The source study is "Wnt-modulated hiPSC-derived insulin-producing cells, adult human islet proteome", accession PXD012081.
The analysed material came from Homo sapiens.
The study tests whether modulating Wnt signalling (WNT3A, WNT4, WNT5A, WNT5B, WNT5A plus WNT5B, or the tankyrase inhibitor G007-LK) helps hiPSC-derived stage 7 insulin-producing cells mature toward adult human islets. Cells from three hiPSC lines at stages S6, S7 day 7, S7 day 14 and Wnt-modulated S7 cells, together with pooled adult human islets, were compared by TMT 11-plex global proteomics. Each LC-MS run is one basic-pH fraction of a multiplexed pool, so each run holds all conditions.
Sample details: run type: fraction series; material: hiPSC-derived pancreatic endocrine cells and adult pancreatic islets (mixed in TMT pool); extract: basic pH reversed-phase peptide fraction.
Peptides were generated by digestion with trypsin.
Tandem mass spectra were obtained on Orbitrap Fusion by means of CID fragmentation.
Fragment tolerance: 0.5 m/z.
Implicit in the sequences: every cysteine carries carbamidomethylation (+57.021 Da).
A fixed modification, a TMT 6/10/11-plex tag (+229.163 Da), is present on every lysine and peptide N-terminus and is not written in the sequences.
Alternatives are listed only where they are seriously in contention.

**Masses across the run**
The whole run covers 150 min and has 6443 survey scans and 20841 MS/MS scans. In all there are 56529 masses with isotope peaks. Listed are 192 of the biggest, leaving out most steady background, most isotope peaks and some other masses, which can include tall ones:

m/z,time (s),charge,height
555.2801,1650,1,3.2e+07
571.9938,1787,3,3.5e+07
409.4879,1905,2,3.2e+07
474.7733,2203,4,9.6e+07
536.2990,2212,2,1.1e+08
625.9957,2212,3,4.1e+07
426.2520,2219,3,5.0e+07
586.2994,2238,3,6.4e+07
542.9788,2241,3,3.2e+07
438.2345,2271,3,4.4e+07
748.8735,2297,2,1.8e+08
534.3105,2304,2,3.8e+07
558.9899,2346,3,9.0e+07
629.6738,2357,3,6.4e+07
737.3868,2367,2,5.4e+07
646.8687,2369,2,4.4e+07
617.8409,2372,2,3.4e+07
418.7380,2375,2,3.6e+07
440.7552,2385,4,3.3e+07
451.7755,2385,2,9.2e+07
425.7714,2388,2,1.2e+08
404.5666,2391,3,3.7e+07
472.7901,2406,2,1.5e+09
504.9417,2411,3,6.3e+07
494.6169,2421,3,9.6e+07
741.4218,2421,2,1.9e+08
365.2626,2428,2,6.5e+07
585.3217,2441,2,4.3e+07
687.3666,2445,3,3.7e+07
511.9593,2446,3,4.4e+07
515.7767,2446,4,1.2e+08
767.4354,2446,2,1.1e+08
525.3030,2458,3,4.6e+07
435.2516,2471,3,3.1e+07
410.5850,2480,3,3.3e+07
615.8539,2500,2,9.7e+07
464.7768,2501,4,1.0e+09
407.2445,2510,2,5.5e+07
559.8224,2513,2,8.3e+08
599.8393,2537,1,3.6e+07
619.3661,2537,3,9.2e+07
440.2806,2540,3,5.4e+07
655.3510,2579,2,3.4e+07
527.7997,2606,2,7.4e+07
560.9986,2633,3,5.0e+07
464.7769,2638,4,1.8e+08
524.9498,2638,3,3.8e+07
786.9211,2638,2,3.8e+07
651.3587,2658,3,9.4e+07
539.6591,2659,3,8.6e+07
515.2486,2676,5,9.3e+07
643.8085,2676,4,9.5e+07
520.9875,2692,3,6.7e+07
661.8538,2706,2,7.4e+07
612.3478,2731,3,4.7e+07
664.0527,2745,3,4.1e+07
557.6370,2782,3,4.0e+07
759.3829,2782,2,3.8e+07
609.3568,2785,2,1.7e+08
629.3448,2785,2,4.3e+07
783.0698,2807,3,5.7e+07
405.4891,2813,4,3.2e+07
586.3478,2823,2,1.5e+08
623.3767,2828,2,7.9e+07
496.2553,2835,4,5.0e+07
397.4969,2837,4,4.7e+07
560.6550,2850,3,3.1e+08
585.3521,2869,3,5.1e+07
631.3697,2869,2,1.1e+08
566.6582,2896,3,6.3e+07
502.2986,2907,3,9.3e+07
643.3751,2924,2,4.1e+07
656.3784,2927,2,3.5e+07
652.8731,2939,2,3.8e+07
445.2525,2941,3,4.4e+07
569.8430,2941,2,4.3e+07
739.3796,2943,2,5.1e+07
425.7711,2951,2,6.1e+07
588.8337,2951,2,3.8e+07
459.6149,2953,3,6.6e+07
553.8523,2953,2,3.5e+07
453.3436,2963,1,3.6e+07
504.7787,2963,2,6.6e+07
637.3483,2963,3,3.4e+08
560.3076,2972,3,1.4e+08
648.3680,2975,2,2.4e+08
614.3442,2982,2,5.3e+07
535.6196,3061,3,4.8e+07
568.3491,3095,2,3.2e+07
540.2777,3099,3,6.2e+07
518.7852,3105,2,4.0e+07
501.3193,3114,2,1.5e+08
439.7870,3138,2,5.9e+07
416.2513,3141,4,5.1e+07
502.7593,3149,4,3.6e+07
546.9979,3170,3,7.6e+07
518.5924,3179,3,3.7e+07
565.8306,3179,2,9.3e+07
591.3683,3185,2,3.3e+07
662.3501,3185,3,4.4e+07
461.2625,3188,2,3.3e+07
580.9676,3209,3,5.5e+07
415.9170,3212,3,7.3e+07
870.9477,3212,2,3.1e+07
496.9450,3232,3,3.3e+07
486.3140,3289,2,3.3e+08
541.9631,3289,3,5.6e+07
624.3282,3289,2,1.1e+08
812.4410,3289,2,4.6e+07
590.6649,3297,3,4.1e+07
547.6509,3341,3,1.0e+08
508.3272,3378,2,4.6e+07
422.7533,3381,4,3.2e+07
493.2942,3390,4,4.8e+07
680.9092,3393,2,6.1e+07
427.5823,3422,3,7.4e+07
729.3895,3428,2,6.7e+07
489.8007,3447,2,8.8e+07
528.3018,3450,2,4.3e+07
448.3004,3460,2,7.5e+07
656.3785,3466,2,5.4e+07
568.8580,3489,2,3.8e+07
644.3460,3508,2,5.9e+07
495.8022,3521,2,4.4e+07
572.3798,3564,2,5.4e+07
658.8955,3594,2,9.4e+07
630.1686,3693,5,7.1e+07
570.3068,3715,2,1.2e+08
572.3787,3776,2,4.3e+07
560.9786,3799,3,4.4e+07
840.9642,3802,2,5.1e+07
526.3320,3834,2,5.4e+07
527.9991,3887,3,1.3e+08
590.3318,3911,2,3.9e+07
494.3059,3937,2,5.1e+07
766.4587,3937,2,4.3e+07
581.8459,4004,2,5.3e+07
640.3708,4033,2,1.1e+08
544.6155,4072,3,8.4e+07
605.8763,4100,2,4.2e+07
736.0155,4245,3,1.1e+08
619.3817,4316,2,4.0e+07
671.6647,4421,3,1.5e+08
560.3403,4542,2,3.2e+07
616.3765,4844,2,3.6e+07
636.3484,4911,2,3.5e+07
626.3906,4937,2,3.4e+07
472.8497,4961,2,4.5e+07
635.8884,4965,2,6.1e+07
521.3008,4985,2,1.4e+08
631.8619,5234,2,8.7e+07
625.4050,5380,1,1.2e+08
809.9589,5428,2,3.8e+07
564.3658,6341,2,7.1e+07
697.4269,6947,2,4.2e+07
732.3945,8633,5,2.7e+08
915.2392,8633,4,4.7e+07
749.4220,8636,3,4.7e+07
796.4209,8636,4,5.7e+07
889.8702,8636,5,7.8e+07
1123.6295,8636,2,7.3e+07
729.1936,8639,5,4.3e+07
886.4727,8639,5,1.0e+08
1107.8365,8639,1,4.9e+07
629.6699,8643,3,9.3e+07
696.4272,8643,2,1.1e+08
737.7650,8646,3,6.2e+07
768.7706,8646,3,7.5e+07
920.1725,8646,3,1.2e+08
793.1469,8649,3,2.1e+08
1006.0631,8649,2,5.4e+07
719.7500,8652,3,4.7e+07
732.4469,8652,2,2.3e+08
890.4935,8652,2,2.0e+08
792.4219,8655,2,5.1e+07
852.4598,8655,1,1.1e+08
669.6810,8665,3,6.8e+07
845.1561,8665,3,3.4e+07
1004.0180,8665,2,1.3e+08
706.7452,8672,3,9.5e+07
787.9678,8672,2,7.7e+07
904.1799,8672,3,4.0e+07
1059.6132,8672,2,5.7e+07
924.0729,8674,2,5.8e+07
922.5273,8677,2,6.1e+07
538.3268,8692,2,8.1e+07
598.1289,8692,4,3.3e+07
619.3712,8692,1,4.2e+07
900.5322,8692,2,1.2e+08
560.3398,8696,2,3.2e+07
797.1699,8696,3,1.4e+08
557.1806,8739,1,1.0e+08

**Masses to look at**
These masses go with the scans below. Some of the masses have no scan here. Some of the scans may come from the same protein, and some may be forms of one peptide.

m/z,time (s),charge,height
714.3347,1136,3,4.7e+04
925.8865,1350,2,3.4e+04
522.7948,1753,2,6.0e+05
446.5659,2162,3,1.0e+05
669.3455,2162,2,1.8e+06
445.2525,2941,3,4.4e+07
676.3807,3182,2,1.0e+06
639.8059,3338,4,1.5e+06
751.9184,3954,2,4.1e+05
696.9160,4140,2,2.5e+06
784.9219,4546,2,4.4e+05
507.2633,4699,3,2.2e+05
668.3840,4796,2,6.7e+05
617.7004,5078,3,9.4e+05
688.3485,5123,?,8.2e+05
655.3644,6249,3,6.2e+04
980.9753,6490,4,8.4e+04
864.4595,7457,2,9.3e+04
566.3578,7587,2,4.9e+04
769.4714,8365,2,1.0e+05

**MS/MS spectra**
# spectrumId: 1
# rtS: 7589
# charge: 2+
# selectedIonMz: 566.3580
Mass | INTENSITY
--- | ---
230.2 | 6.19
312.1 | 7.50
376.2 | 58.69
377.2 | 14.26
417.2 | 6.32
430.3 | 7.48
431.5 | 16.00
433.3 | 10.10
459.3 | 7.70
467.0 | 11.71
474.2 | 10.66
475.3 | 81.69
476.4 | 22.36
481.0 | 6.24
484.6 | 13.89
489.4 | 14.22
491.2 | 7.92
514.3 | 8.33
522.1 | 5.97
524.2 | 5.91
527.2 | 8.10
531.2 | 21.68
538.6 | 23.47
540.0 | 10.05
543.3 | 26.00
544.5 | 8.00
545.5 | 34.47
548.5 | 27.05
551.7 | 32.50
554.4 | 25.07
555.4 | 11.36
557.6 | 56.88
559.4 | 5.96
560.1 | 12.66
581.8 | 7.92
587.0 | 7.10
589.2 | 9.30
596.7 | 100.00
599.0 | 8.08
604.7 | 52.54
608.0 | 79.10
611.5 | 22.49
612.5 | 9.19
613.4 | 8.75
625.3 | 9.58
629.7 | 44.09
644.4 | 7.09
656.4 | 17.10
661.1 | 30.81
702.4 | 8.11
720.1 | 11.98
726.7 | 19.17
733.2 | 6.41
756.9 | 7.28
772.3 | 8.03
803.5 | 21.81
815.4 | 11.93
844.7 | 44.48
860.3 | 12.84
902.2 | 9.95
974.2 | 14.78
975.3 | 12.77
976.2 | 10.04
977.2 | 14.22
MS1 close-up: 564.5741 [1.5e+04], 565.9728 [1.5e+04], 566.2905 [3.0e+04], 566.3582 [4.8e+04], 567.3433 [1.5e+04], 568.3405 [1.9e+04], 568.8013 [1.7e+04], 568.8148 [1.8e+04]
Peptide call: SILLFGPR
P(correct): 55%
Other candidates: TVLLFGPR (35%)
From: Fidgetin (FIGN, Q5HY92), if the peptide is right
Annotated peaks, assuming the first: 312.1 -> y3-NH3 | 430.3 -> b2 | 459.3 -> y4-NH3 | 543.3 -> b3 | 544.5 -> b3 iso1 | 557.6 -> p-H2O(2+) | 589.2 -> y5 | 656.4 -> b4 | 702.4 -> y6 | 803.5 -> b5 | 815.4 -> y7

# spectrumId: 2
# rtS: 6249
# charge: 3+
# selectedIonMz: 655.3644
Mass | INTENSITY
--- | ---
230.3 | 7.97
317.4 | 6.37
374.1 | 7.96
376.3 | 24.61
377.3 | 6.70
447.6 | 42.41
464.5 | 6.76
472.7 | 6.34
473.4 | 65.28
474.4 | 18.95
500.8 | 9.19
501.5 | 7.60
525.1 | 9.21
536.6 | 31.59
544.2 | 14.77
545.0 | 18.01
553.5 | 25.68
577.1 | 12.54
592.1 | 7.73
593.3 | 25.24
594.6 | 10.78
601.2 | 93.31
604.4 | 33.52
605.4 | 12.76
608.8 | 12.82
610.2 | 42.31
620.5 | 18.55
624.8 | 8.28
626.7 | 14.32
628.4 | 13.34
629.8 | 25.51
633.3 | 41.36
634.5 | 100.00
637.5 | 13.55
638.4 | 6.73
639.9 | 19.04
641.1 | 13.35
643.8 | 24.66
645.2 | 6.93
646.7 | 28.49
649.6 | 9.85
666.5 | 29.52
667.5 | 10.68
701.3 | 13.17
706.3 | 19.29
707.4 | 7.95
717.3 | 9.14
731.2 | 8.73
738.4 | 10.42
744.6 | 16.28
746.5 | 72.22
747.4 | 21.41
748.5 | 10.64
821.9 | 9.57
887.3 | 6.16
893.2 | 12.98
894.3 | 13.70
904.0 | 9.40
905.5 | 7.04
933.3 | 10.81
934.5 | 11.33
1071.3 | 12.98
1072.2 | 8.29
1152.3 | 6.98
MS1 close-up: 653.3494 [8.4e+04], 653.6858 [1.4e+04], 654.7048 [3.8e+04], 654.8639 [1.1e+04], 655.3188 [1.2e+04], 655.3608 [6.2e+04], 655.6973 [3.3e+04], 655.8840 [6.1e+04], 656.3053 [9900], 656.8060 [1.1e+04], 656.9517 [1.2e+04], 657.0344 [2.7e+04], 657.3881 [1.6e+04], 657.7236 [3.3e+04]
Peptide call: STVQVCNSILCPK
P(correct): 99%
From: Transcription elongation factor, mitochondrial (TEFM, Q96QE5)
Annotated peaks: 376.3 -> y1 | 377.3 -> y1 iso1 | 473.4 -> y2 | 474.4 -> y2 iso1 | 500.8 -> b7-H2O(2+) | 553.5 -> b8(2+) | 610.2 -> b9(2+) | 628.4 -> b4-NH3 | 633.3 -> y3 | 649.6 -> p-H2O(3+) | 666.5 -> b10(2+) | 744.6 -> b5 | 746.5 -> y4 | 747.4 -> y4 iso1

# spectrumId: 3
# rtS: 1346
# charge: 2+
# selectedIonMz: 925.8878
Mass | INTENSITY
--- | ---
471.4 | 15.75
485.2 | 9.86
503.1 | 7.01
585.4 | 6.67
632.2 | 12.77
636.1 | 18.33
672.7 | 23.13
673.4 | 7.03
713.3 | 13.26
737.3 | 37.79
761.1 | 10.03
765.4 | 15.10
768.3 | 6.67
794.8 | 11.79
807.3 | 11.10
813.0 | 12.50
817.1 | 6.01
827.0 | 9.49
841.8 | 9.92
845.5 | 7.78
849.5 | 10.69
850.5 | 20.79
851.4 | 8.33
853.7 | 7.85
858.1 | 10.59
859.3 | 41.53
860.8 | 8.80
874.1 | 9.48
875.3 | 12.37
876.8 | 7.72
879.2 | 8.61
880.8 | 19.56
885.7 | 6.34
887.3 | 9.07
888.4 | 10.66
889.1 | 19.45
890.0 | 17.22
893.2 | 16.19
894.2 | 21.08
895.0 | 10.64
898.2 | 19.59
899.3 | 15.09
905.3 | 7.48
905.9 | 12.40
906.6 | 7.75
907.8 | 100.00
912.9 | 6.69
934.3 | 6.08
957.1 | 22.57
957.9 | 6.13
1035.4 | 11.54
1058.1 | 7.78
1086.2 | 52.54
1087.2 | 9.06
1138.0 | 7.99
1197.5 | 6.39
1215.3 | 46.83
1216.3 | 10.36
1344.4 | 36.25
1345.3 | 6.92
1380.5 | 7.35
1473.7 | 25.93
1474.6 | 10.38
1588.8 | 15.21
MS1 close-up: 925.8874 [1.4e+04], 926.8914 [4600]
Peptide call: QINQDEEEEEDED
P(correct): 99%
From: Large ribosomal subunit protein eL22 (RPL22, P35268)
Annotated peaks: 471.4 -> b2 | 585.4 -> b3 | 636.1 -> y5 | 713.3 -> b4 | 765.4 -> y6 | 894.2 -> y7 | 895.0 -> y7 iso1 | 1086.2 -> b7 | 1087.2 -> b7 iso1 | 1197.5 -> b8-H2O | 1215.3 -> b8 | 1216.3 -> b8 iso1 | 1344.4 -> b9 | 1345.3 -> b9 iso1 | 1380.5 -> y11 | 1473.7 -> b10 | 1474.6 -> b10 iso1

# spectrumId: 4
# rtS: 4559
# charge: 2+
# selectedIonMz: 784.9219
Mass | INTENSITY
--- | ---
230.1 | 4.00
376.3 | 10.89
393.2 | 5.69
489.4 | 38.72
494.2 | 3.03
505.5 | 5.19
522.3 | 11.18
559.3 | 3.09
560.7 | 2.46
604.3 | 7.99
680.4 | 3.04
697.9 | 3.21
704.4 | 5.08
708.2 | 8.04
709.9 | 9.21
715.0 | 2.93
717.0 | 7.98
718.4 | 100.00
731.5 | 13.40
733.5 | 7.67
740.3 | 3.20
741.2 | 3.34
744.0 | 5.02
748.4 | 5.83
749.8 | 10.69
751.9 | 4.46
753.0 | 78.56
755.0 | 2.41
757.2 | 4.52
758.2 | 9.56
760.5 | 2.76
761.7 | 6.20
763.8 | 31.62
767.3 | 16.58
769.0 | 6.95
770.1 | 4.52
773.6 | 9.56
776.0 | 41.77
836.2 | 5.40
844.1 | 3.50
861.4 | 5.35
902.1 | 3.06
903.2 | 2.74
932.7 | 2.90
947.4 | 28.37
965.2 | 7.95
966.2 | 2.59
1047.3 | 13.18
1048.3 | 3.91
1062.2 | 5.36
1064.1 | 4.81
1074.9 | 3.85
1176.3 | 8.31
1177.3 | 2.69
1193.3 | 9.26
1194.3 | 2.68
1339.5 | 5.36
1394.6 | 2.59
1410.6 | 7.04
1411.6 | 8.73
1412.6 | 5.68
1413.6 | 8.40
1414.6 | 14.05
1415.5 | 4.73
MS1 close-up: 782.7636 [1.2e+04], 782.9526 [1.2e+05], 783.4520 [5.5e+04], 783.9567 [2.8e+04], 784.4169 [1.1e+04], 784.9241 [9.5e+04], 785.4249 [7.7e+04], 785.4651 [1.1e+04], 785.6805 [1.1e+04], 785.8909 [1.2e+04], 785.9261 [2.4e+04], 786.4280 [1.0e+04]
Peptide call: YEWQEVEK
P(correct): 99%
From: Cyclin-dependent kinase inhibitor 1B (CDKN1B, P46527)
Annotated peaks: 376.3 -> y1 | 393.2 -> b1 | 494.2 -> a2 | 522.3 -> b2 | 604.3 -> y3 | 680.4 -> a3 | 708.2 -> b3 | 733.5 -> y4 | 776.0 -> p-H2O(2+) | 836.2 -> b4 | 861.4 -> y5 | 947.4 -> b5-H2O | 965.2 -> b5 | 966.2 -> b5 iso1 | 1047.3 -> y6 or b6-NH3 | 1176.3 -> y7 or b7-NH3 | 1193.3 -> b7 | 1194.3 -> b7 iso1

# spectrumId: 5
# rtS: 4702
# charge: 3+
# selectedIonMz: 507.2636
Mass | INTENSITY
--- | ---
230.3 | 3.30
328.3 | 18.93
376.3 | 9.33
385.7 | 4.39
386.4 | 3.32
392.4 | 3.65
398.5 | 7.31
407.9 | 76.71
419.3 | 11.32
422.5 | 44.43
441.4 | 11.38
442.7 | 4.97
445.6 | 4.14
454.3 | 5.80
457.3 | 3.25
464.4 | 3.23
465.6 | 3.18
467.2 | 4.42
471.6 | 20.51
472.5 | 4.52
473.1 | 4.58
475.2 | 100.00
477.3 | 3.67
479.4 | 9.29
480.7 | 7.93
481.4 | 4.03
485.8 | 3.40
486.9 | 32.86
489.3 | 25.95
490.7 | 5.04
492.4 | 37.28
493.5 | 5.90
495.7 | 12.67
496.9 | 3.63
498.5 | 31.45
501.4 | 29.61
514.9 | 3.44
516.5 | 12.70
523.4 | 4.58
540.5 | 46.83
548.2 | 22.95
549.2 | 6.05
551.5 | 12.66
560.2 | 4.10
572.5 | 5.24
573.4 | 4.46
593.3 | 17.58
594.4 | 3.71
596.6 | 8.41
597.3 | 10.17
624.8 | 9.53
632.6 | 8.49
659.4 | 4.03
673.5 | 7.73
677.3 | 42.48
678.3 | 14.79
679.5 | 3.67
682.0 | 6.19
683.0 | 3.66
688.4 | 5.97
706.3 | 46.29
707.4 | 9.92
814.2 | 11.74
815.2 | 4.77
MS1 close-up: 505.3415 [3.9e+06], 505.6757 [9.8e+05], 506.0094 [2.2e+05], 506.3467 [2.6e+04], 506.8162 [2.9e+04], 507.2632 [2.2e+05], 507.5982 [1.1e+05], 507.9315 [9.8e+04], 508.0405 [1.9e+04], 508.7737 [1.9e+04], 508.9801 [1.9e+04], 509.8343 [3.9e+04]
Peptide call: FDTIHEEFPR
P(correct): 99%
From: Cadherin EGF LAG seven-pass G-type receptor 1 (CELSR1, Q9NYQ6)
Annotated peaks: 407.9 -> y6(2+) | 419.3 -> y3 | 422.5 -> b5(2+) | 486.9 -> b6(2+) | 492.4 -> b2 | 493.5 -> b2 iso1 | 501.4 -> p-H2O(3+) | 514.9 -> y8(2+) | 548.2 -> y4 | 549.2 -> y4 iso1 | 551.5 -> b7(2+) | 593.3 -> b3 | 594.4 -> b3 iso1 | 624.8 -> b8(2+) | 677.3 -> y5 | 678.3 -> y5 iso1 | 706.3 -> b4 | 707.4 -> b4 iso1 | 814.2 -> y6 | 815.2 -> y6 iso1

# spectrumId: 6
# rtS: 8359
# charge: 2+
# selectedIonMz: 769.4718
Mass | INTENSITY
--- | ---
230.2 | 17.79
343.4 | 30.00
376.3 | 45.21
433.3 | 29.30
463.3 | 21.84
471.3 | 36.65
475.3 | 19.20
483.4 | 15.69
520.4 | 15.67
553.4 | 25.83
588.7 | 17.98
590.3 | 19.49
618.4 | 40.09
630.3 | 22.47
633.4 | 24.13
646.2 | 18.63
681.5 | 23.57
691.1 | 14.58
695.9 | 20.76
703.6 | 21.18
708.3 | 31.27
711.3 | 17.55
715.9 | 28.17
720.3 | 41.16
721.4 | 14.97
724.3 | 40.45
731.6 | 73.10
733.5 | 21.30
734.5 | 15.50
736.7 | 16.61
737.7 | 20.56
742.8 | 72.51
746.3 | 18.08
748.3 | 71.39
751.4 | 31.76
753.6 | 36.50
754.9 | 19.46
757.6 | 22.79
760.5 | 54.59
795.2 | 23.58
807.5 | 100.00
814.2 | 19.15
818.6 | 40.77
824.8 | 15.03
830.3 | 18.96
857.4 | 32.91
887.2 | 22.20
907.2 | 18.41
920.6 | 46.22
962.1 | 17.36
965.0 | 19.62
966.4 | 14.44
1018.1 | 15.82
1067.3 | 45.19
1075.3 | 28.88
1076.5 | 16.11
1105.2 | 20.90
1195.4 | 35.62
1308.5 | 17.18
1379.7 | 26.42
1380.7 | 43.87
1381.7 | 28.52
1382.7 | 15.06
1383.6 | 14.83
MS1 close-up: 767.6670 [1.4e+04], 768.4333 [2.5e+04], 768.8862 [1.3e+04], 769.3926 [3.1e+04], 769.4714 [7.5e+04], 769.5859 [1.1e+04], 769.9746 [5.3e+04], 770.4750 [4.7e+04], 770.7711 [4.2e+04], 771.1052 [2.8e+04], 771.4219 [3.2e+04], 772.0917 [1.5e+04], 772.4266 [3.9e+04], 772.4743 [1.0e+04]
Peptide call: LQFISSGLSK
P(correct): 99%
From: Aconitate hydratase, mitochondrial (ACO2, Q99798)
Annotated peaks: 343.4 -> b1 | 376.3 -> y1 | 463.3 -> y2 | 471.3 -> b2 | 590.3 -> a3 | 618.4 -> b3 | 633.4 -> y4 | 703.6 -> a4 or y5-NH3 | 720.3 -> y5 | 721.4 -> y5 iso1 | 731.6 -> b4 | 760.5 -> p-H2O(2+) | 807.5 -> y6 | 818.6 -> b5 | 920.6 -> y7 | 1195.4 -> y9

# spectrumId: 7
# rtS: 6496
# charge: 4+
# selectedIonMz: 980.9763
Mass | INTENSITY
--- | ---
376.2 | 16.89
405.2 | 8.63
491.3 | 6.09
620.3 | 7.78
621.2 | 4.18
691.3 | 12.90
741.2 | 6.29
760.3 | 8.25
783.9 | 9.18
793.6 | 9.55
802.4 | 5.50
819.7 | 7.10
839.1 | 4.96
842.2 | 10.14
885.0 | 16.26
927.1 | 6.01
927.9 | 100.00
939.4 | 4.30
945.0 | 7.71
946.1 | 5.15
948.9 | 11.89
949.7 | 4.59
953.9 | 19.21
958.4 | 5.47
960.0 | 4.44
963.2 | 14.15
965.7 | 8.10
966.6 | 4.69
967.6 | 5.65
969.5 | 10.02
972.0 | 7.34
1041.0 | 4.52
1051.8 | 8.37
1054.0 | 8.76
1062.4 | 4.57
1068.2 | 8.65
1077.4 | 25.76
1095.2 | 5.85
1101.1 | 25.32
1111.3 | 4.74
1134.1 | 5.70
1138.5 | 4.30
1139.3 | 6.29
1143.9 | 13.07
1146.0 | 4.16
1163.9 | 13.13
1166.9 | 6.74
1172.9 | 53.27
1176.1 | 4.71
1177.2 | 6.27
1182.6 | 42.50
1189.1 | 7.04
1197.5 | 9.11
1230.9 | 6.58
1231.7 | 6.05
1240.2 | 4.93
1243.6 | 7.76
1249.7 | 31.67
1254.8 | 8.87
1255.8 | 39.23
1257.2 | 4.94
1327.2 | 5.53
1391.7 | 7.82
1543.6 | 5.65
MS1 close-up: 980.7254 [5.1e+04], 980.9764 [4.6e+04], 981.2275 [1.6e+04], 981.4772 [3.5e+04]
Peptide call: unassigned

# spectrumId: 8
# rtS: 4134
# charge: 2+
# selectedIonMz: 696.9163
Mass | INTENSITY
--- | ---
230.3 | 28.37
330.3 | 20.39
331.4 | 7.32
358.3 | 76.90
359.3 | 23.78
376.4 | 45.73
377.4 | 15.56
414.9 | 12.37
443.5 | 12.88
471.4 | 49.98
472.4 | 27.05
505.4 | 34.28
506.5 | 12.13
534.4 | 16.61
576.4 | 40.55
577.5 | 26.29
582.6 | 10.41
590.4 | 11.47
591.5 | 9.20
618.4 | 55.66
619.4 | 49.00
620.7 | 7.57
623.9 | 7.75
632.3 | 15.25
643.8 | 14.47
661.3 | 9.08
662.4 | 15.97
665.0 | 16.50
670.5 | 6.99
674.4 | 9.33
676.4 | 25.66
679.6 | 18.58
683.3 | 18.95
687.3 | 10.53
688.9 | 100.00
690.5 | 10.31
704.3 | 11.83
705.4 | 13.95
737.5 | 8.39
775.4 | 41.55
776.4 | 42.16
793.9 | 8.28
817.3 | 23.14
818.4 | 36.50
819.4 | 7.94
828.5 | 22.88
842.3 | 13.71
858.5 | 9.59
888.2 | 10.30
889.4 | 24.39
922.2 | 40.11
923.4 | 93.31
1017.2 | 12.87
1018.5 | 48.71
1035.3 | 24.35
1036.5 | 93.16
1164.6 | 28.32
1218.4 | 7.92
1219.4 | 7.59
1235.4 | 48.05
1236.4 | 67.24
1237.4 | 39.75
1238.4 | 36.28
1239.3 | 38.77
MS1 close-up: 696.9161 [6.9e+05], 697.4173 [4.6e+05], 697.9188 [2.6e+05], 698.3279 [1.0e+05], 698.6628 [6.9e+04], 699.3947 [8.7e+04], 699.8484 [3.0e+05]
Peptide call: QLFAQAEK
P(correct): 99%
From: Leucine zipper transcription factor-like protein 1 (LZTFL1, Q9NQ48)
Annotated peaks: 330.3 -> a1 | 358.3 -> b1 | 359.3 -> b1 iso1 | 376.4 -> y1 | 377.4 -> y1 iso1 | 443.5 -> a2 | 471.4 -> b2 | 505.4 -> y2 | 506.5 -> y2 iso1 | 576.4 -> y3 | 590.4 -> a3 | 618.4 -> b3 | 688.9 -> p-NH3(2+) | 704.3 -> y4 | 775.4 -> y5 | 922.2 -> y6

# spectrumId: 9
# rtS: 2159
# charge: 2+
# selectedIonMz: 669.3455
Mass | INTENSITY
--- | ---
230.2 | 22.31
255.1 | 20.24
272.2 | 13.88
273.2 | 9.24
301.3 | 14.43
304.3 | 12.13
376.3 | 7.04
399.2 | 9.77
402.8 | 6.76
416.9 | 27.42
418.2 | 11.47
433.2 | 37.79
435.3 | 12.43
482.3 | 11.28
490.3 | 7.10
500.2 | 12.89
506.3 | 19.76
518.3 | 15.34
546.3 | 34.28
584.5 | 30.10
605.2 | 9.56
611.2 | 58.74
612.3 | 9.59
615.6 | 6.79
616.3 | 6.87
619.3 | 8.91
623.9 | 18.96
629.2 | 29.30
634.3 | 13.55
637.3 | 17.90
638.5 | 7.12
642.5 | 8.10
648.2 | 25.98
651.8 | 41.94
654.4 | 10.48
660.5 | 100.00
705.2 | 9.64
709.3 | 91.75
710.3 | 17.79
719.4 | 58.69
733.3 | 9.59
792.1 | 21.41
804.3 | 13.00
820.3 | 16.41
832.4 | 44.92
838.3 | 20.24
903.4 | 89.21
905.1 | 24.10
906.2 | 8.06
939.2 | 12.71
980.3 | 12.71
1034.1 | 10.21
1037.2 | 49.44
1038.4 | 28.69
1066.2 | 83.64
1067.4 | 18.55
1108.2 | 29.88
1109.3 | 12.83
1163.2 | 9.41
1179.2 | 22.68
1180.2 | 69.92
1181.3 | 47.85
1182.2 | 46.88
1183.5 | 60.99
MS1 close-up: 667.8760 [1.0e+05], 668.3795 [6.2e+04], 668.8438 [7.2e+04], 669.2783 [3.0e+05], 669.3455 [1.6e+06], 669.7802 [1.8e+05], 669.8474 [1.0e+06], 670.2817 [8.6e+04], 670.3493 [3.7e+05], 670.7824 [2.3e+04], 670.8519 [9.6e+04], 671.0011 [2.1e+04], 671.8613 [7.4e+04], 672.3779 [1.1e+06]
Peptide call: AGCSNIAYPR
P(correct): 99%
From: Sodium/myo-inositol cotransporter (SLC5A3, P53794)
Annotated peaks: 255.1 -> y2-NH3 | 272.2 -> y2 | 301.3 -> b1 | 418.2 -> y3-NH3 | 435.3 -> y3 | 490.3 -> a3 | 500.2 -> b3-H2O | 506.3 -> y4 | 518.3 -> b3 | 605.2 -> b4 | 619.3 -> y5 | 660.5 -> p-H2O(2+) | 719.4 -> b5 | 733.3 -> y6 | 820.3 -> y7 | 832.4 -> b6 | 903.4 -> b7 | 980.3 -> y8 | 1037.2 -> y9 | 1038.4 -> y9 iso1 | 1066.2 -> b8 | 1067.4 -> b8 iso1

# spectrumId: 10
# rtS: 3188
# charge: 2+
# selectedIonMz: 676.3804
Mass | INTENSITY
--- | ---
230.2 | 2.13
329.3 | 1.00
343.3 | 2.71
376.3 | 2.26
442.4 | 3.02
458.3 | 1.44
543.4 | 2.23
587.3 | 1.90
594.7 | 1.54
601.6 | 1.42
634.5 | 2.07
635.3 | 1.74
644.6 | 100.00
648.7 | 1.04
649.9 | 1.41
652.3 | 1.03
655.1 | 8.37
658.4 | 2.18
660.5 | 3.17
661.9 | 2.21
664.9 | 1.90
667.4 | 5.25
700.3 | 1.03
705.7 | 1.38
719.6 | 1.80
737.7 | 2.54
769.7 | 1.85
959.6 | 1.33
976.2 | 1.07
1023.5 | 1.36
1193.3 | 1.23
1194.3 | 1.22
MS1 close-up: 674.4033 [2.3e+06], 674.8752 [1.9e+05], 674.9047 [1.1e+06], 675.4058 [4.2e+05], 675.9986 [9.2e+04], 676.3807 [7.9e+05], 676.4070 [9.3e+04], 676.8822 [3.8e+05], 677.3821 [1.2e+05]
Peptide call: VEEIM(+15.99)EK
P(correct): 90%
From: Protein phosphatase 1B (PPM1B, O75688)
Annotated peaks: 376.3 -> y1 | 634.5 -> y3-H2O | 652.3 -> y3 | 667.4 -> p-H2O(2+)

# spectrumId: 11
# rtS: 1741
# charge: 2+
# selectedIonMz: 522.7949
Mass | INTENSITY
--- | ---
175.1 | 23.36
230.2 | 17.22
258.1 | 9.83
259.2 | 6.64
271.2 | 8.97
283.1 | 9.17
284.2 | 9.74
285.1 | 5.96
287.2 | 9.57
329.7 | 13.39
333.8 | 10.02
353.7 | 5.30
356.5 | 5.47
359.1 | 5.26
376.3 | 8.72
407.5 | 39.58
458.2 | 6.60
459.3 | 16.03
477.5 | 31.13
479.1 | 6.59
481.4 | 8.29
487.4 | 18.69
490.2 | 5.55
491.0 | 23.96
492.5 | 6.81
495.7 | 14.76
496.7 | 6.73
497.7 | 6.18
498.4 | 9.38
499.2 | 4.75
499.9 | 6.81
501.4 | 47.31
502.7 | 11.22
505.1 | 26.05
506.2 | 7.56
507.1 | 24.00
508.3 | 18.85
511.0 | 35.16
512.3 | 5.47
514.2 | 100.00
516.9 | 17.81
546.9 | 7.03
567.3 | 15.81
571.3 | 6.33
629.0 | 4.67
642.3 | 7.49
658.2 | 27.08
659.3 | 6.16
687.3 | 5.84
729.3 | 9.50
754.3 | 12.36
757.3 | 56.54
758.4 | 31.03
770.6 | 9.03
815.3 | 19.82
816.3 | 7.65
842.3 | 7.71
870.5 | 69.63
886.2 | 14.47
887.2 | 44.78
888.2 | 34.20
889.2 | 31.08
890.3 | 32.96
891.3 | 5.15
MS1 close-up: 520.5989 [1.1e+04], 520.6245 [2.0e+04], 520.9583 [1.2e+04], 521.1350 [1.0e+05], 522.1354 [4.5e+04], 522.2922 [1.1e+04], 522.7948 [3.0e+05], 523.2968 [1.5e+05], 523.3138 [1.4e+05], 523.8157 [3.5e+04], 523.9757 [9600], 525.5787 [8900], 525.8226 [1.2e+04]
Peptide call: GPNCVIR
P(correct): 90%
From: Structural maintenance of chromosomes flexible hinge domain-containing protein 1 (SMCHD1, A6NHR9)
Annotated peaks: 175.1 -> y1 | 271.2 -> y2-NH3 | 287.2 -> b1 | 481.4 -> b3-NH3 | 498.4 -> b3 | 514.2 -> p-H2O(2+) | 658.2 -> b4 | 659.3 -> b4 iso1 | 757.3 -> b5 | 758.4 -> y6 | 870.5 -> b6

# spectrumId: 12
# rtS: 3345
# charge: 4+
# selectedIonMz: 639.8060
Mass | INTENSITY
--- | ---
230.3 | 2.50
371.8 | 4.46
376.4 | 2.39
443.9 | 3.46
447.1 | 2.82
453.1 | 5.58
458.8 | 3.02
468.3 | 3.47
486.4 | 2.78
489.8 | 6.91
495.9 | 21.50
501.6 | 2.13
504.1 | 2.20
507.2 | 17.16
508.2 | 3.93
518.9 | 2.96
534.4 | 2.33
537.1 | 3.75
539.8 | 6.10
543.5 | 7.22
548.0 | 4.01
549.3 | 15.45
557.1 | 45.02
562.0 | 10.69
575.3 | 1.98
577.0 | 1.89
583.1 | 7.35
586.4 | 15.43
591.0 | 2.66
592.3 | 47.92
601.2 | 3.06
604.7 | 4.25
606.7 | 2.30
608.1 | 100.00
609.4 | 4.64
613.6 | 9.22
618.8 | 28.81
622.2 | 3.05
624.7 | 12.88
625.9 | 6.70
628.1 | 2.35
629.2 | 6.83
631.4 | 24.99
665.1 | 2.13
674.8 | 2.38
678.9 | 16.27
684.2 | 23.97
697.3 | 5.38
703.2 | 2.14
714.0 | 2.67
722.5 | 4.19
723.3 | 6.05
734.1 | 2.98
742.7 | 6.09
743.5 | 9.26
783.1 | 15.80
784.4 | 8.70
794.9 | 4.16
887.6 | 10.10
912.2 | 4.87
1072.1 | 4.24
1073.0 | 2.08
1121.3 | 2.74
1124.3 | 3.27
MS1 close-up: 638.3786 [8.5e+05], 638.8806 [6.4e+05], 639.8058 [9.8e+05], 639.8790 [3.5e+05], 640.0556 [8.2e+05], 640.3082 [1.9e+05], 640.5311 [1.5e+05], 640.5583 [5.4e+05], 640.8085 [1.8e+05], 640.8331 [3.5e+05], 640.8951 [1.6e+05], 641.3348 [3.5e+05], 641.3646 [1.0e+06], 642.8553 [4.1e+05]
Peptide call: THTGEKPFQCEFEGCDR
P(correct): 99%
From: Zinc finger protein ZIC 2 (ZIC2, O95409)
Annotated peaks: 468.3 -> b2 | 495.9 -> b9(3+) | 507.2 -> y4 | 508.2 -> y4 iso1 | 549.3 -> b10(3+) | 557.1 -> b6(2+) | 592.3 -> b11(3+) or y9-NH3(2+) | 608.1 -> b4-H2O | 678.9 -> b8(2+) | 684.2 -> b13(3+) | 783.1 -> y6 | 887.6 -> b11(2+) | 912.2 -> y7

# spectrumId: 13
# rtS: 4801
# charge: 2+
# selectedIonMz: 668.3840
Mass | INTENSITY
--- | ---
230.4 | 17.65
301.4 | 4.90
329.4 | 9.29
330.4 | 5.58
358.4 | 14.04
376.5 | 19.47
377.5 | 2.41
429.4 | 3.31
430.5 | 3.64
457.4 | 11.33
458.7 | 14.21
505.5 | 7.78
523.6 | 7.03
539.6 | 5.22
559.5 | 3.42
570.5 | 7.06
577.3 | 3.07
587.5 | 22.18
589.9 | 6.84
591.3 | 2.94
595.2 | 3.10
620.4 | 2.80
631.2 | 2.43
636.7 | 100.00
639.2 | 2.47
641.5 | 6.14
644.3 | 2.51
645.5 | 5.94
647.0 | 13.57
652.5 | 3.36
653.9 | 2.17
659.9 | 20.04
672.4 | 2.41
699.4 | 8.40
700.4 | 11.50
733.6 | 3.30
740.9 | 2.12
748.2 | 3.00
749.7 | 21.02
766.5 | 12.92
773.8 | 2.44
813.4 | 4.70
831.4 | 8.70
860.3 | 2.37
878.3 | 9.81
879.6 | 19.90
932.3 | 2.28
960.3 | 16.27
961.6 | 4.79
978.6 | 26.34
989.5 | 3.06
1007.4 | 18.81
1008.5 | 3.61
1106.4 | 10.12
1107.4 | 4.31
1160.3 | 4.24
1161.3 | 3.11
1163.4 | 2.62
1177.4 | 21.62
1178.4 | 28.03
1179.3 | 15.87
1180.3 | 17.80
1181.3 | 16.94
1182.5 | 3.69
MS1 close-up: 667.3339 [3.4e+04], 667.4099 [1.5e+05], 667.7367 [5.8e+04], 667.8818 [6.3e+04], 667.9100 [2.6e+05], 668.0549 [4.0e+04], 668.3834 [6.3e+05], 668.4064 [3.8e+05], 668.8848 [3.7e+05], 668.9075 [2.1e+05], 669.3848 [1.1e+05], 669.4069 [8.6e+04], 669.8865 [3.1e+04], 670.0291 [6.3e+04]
Peptide call: VEEIMEK
P(correct): 99%
From: Protein phosphatase 1B (PPM1B, O75688)
Annotated peaks: 301.4 -> a1 | 329.4 -> b1 | 358.4 -> y1-H2O | 376.5 -> y1 | 377.5 -> y1 iso1 | 430.5 -> a2 | 505.5 -> y2 | 559.5 -> a3 | 587.5 -> b3 | 636.7 -> y3 | 700.4 -> b4 | 749.7 -> y4 | 831.4 -> b5

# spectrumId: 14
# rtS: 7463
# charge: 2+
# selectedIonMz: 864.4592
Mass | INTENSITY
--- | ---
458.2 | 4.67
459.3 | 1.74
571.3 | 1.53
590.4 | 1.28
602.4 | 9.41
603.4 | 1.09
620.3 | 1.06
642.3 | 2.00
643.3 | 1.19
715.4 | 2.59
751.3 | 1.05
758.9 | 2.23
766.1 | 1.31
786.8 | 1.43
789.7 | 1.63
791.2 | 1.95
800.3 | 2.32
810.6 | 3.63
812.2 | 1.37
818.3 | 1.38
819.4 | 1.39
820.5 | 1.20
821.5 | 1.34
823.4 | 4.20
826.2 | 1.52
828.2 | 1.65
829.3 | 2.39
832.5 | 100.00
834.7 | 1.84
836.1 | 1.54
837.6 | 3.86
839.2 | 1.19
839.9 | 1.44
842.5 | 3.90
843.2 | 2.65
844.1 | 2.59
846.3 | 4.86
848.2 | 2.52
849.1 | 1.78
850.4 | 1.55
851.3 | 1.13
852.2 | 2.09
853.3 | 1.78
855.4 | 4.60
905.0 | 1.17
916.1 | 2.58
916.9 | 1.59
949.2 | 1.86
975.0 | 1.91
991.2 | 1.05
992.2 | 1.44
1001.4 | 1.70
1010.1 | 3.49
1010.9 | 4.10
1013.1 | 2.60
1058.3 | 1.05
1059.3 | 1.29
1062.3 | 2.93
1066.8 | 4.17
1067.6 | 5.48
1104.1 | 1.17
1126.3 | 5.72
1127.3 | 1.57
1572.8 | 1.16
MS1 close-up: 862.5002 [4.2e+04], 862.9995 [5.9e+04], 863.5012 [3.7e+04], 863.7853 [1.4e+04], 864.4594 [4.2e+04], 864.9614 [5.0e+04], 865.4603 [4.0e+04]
Peptide call: SLCM(+15.99)FEIPKE
P(correct): 90%
From: Mediator of RNA polymerase II transcription subunit 9 (MED9, Q9NWA0)
Annotated peaks: 602.4 -> y3 | 603.4 -> y3 iso1 | 715.4 -> y4 | 855.4 -> p-H2O(2+) | 1013.1 -> b6 | 1126.3 -> b7 | 1127.3 -> b7 iso1

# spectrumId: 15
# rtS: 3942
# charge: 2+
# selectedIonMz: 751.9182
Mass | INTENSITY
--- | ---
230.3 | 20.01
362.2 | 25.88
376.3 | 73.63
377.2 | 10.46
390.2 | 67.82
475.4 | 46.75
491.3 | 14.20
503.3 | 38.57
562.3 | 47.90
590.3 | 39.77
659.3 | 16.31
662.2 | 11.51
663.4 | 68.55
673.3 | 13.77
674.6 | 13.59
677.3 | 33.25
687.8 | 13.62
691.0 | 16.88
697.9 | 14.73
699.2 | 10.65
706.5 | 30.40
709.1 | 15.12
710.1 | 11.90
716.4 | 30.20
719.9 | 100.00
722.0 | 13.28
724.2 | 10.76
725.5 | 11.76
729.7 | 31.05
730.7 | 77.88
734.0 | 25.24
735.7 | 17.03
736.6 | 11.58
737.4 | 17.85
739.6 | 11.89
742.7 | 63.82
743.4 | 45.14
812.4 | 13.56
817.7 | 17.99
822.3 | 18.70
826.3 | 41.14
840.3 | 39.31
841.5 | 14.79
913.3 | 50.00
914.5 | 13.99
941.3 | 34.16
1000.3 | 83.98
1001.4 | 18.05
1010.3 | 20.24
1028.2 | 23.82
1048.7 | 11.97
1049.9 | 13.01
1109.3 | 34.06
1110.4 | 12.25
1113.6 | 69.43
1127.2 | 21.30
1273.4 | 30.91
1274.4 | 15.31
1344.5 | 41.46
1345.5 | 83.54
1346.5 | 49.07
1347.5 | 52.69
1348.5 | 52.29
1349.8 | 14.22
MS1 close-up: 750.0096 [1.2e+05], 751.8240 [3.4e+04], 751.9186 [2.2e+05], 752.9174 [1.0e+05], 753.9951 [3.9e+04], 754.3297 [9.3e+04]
Peptide call: CLSSYTSVK
P(correct): 99%
From: Constitutive coactivator of peroxisome proliferator-activated receptor gamma (FAM120B, Q96EK7)
Annotated peaks: 362.2 -> a1 | 376.3 -> y1 | 377.2 -> y1 iso1 | 390.2 -> b1 | 475.4 -> y2 | 503.3 -> b2 | 562.3 -> y3 or a3 | 590.3 -> b3 | 659.3 -> b4-H2O | 663.4 -> y4 | 677.3 -> b4 | 742.7 -> p-H2O(2+) | 812.4 -> a5 | 822.3 -> b5-H2O | 826.3 -> y5 | 840.3 -> b5 | 841.5 -> b5 iso1 | 913.3 -> y6 | 941.3 -> b6 | 1000.3 -> y7 | 1001.4 -> y7 iso1 | 1113.6 -> y8

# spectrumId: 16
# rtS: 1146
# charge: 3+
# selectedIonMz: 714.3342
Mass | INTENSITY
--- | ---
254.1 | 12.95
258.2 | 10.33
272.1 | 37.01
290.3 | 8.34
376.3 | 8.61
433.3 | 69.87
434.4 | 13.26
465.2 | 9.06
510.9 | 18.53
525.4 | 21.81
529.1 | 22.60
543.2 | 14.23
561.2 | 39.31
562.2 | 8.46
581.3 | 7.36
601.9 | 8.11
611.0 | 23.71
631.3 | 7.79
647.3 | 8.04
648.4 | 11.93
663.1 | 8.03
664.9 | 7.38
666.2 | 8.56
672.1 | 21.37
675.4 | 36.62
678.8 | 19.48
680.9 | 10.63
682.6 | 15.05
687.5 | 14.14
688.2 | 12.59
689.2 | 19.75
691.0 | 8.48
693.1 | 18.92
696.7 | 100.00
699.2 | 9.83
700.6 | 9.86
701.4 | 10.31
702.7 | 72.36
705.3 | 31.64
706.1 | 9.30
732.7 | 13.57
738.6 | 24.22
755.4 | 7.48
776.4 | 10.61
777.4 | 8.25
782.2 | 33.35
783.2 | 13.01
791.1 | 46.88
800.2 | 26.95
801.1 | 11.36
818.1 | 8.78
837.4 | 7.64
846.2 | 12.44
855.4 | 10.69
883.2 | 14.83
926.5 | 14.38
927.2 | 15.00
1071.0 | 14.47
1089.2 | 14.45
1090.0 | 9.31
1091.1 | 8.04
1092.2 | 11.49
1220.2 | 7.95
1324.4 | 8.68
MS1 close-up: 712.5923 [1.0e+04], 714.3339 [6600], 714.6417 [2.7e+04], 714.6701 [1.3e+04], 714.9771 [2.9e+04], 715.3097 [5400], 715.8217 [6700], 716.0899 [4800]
Peptide call: ESDGASDEAEESGSQGK
P(correct): 99%
From: Protein phosphatase 1B (PPM1B, O75688)
Annotated peaks: 376.3 -> y1 | 433.3 -> y2 | 434.4 -> y2 iso1 | 510.9 -> b8(2+) | 543.2 -> b3-H2O or y3-H2O | 611.0 -> b10(2+) | 631.3 -> y4-NH3 | 648.4 -> y4 | 666.2 -> b11-H2O(2+) | 675.4 -> b11(2+) | 689.2 -> b5 | 705.3 -> y5 | 706.1 -> y5 iso1 | 776.4 -> b6 | 791.1 -> y14(2+) or b14(2+) | 1220.2 -> b10

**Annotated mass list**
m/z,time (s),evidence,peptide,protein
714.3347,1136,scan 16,ESDGASDEAEESGSQGK,PPM1B
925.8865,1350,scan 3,QINQDEEEEEDED,RPL22
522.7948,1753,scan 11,GPNCVIR,SMCHD1
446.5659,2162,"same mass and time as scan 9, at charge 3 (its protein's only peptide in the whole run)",AGCSNIAYPR,SLC5A3 (rests on one peptide)
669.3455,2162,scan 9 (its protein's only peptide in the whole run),AGCSNIAYPR,SLC5A3 (rests on one peptide)
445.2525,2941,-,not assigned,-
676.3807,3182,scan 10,VEEIM(+15.99)EK,PPM1B
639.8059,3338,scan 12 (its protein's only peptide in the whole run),THTGEKPFQCEFEGCDR,ZIC2 (rests on one peptide)
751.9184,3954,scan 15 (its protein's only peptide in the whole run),CLSSYTSVK,FAM120B (rests on one peptide)
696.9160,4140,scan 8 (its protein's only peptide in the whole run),QLFAQAEK,LZTFL1 (rests on one peptide)
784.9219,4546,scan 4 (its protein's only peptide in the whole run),YEWQEVEK,CDKN1B (rests on one peptide)
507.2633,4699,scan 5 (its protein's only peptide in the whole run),FDTIHEEFPR,CELSR1 (rests on one peptide)
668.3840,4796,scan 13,VEEIMEK,PPM1B
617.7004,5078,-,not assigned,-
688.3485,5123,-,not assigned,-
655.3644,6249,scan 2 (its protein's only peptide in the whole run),STVQVCNSILCPK,TEFM (rests on one peptide)
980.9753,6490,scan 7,not assigned,-
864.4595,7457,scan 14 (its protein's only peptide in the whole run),SLCM(+15.99)FEIPKE,MED9 (rests on one peptide)
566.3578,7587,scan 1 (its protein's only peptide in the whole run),SILLFGPR (uncertain),"FIGN, if the peptide is right (rests on one peptide)"
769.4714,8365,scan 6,LQFISSGLSK,ACO2

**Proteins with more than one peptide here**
- Scans 10, 13 and 16: 2 peptides of Protein phosphatase 1B (PPM1B, O75688). These scans cover residues 320-326 and 375-391 of its 479 residues.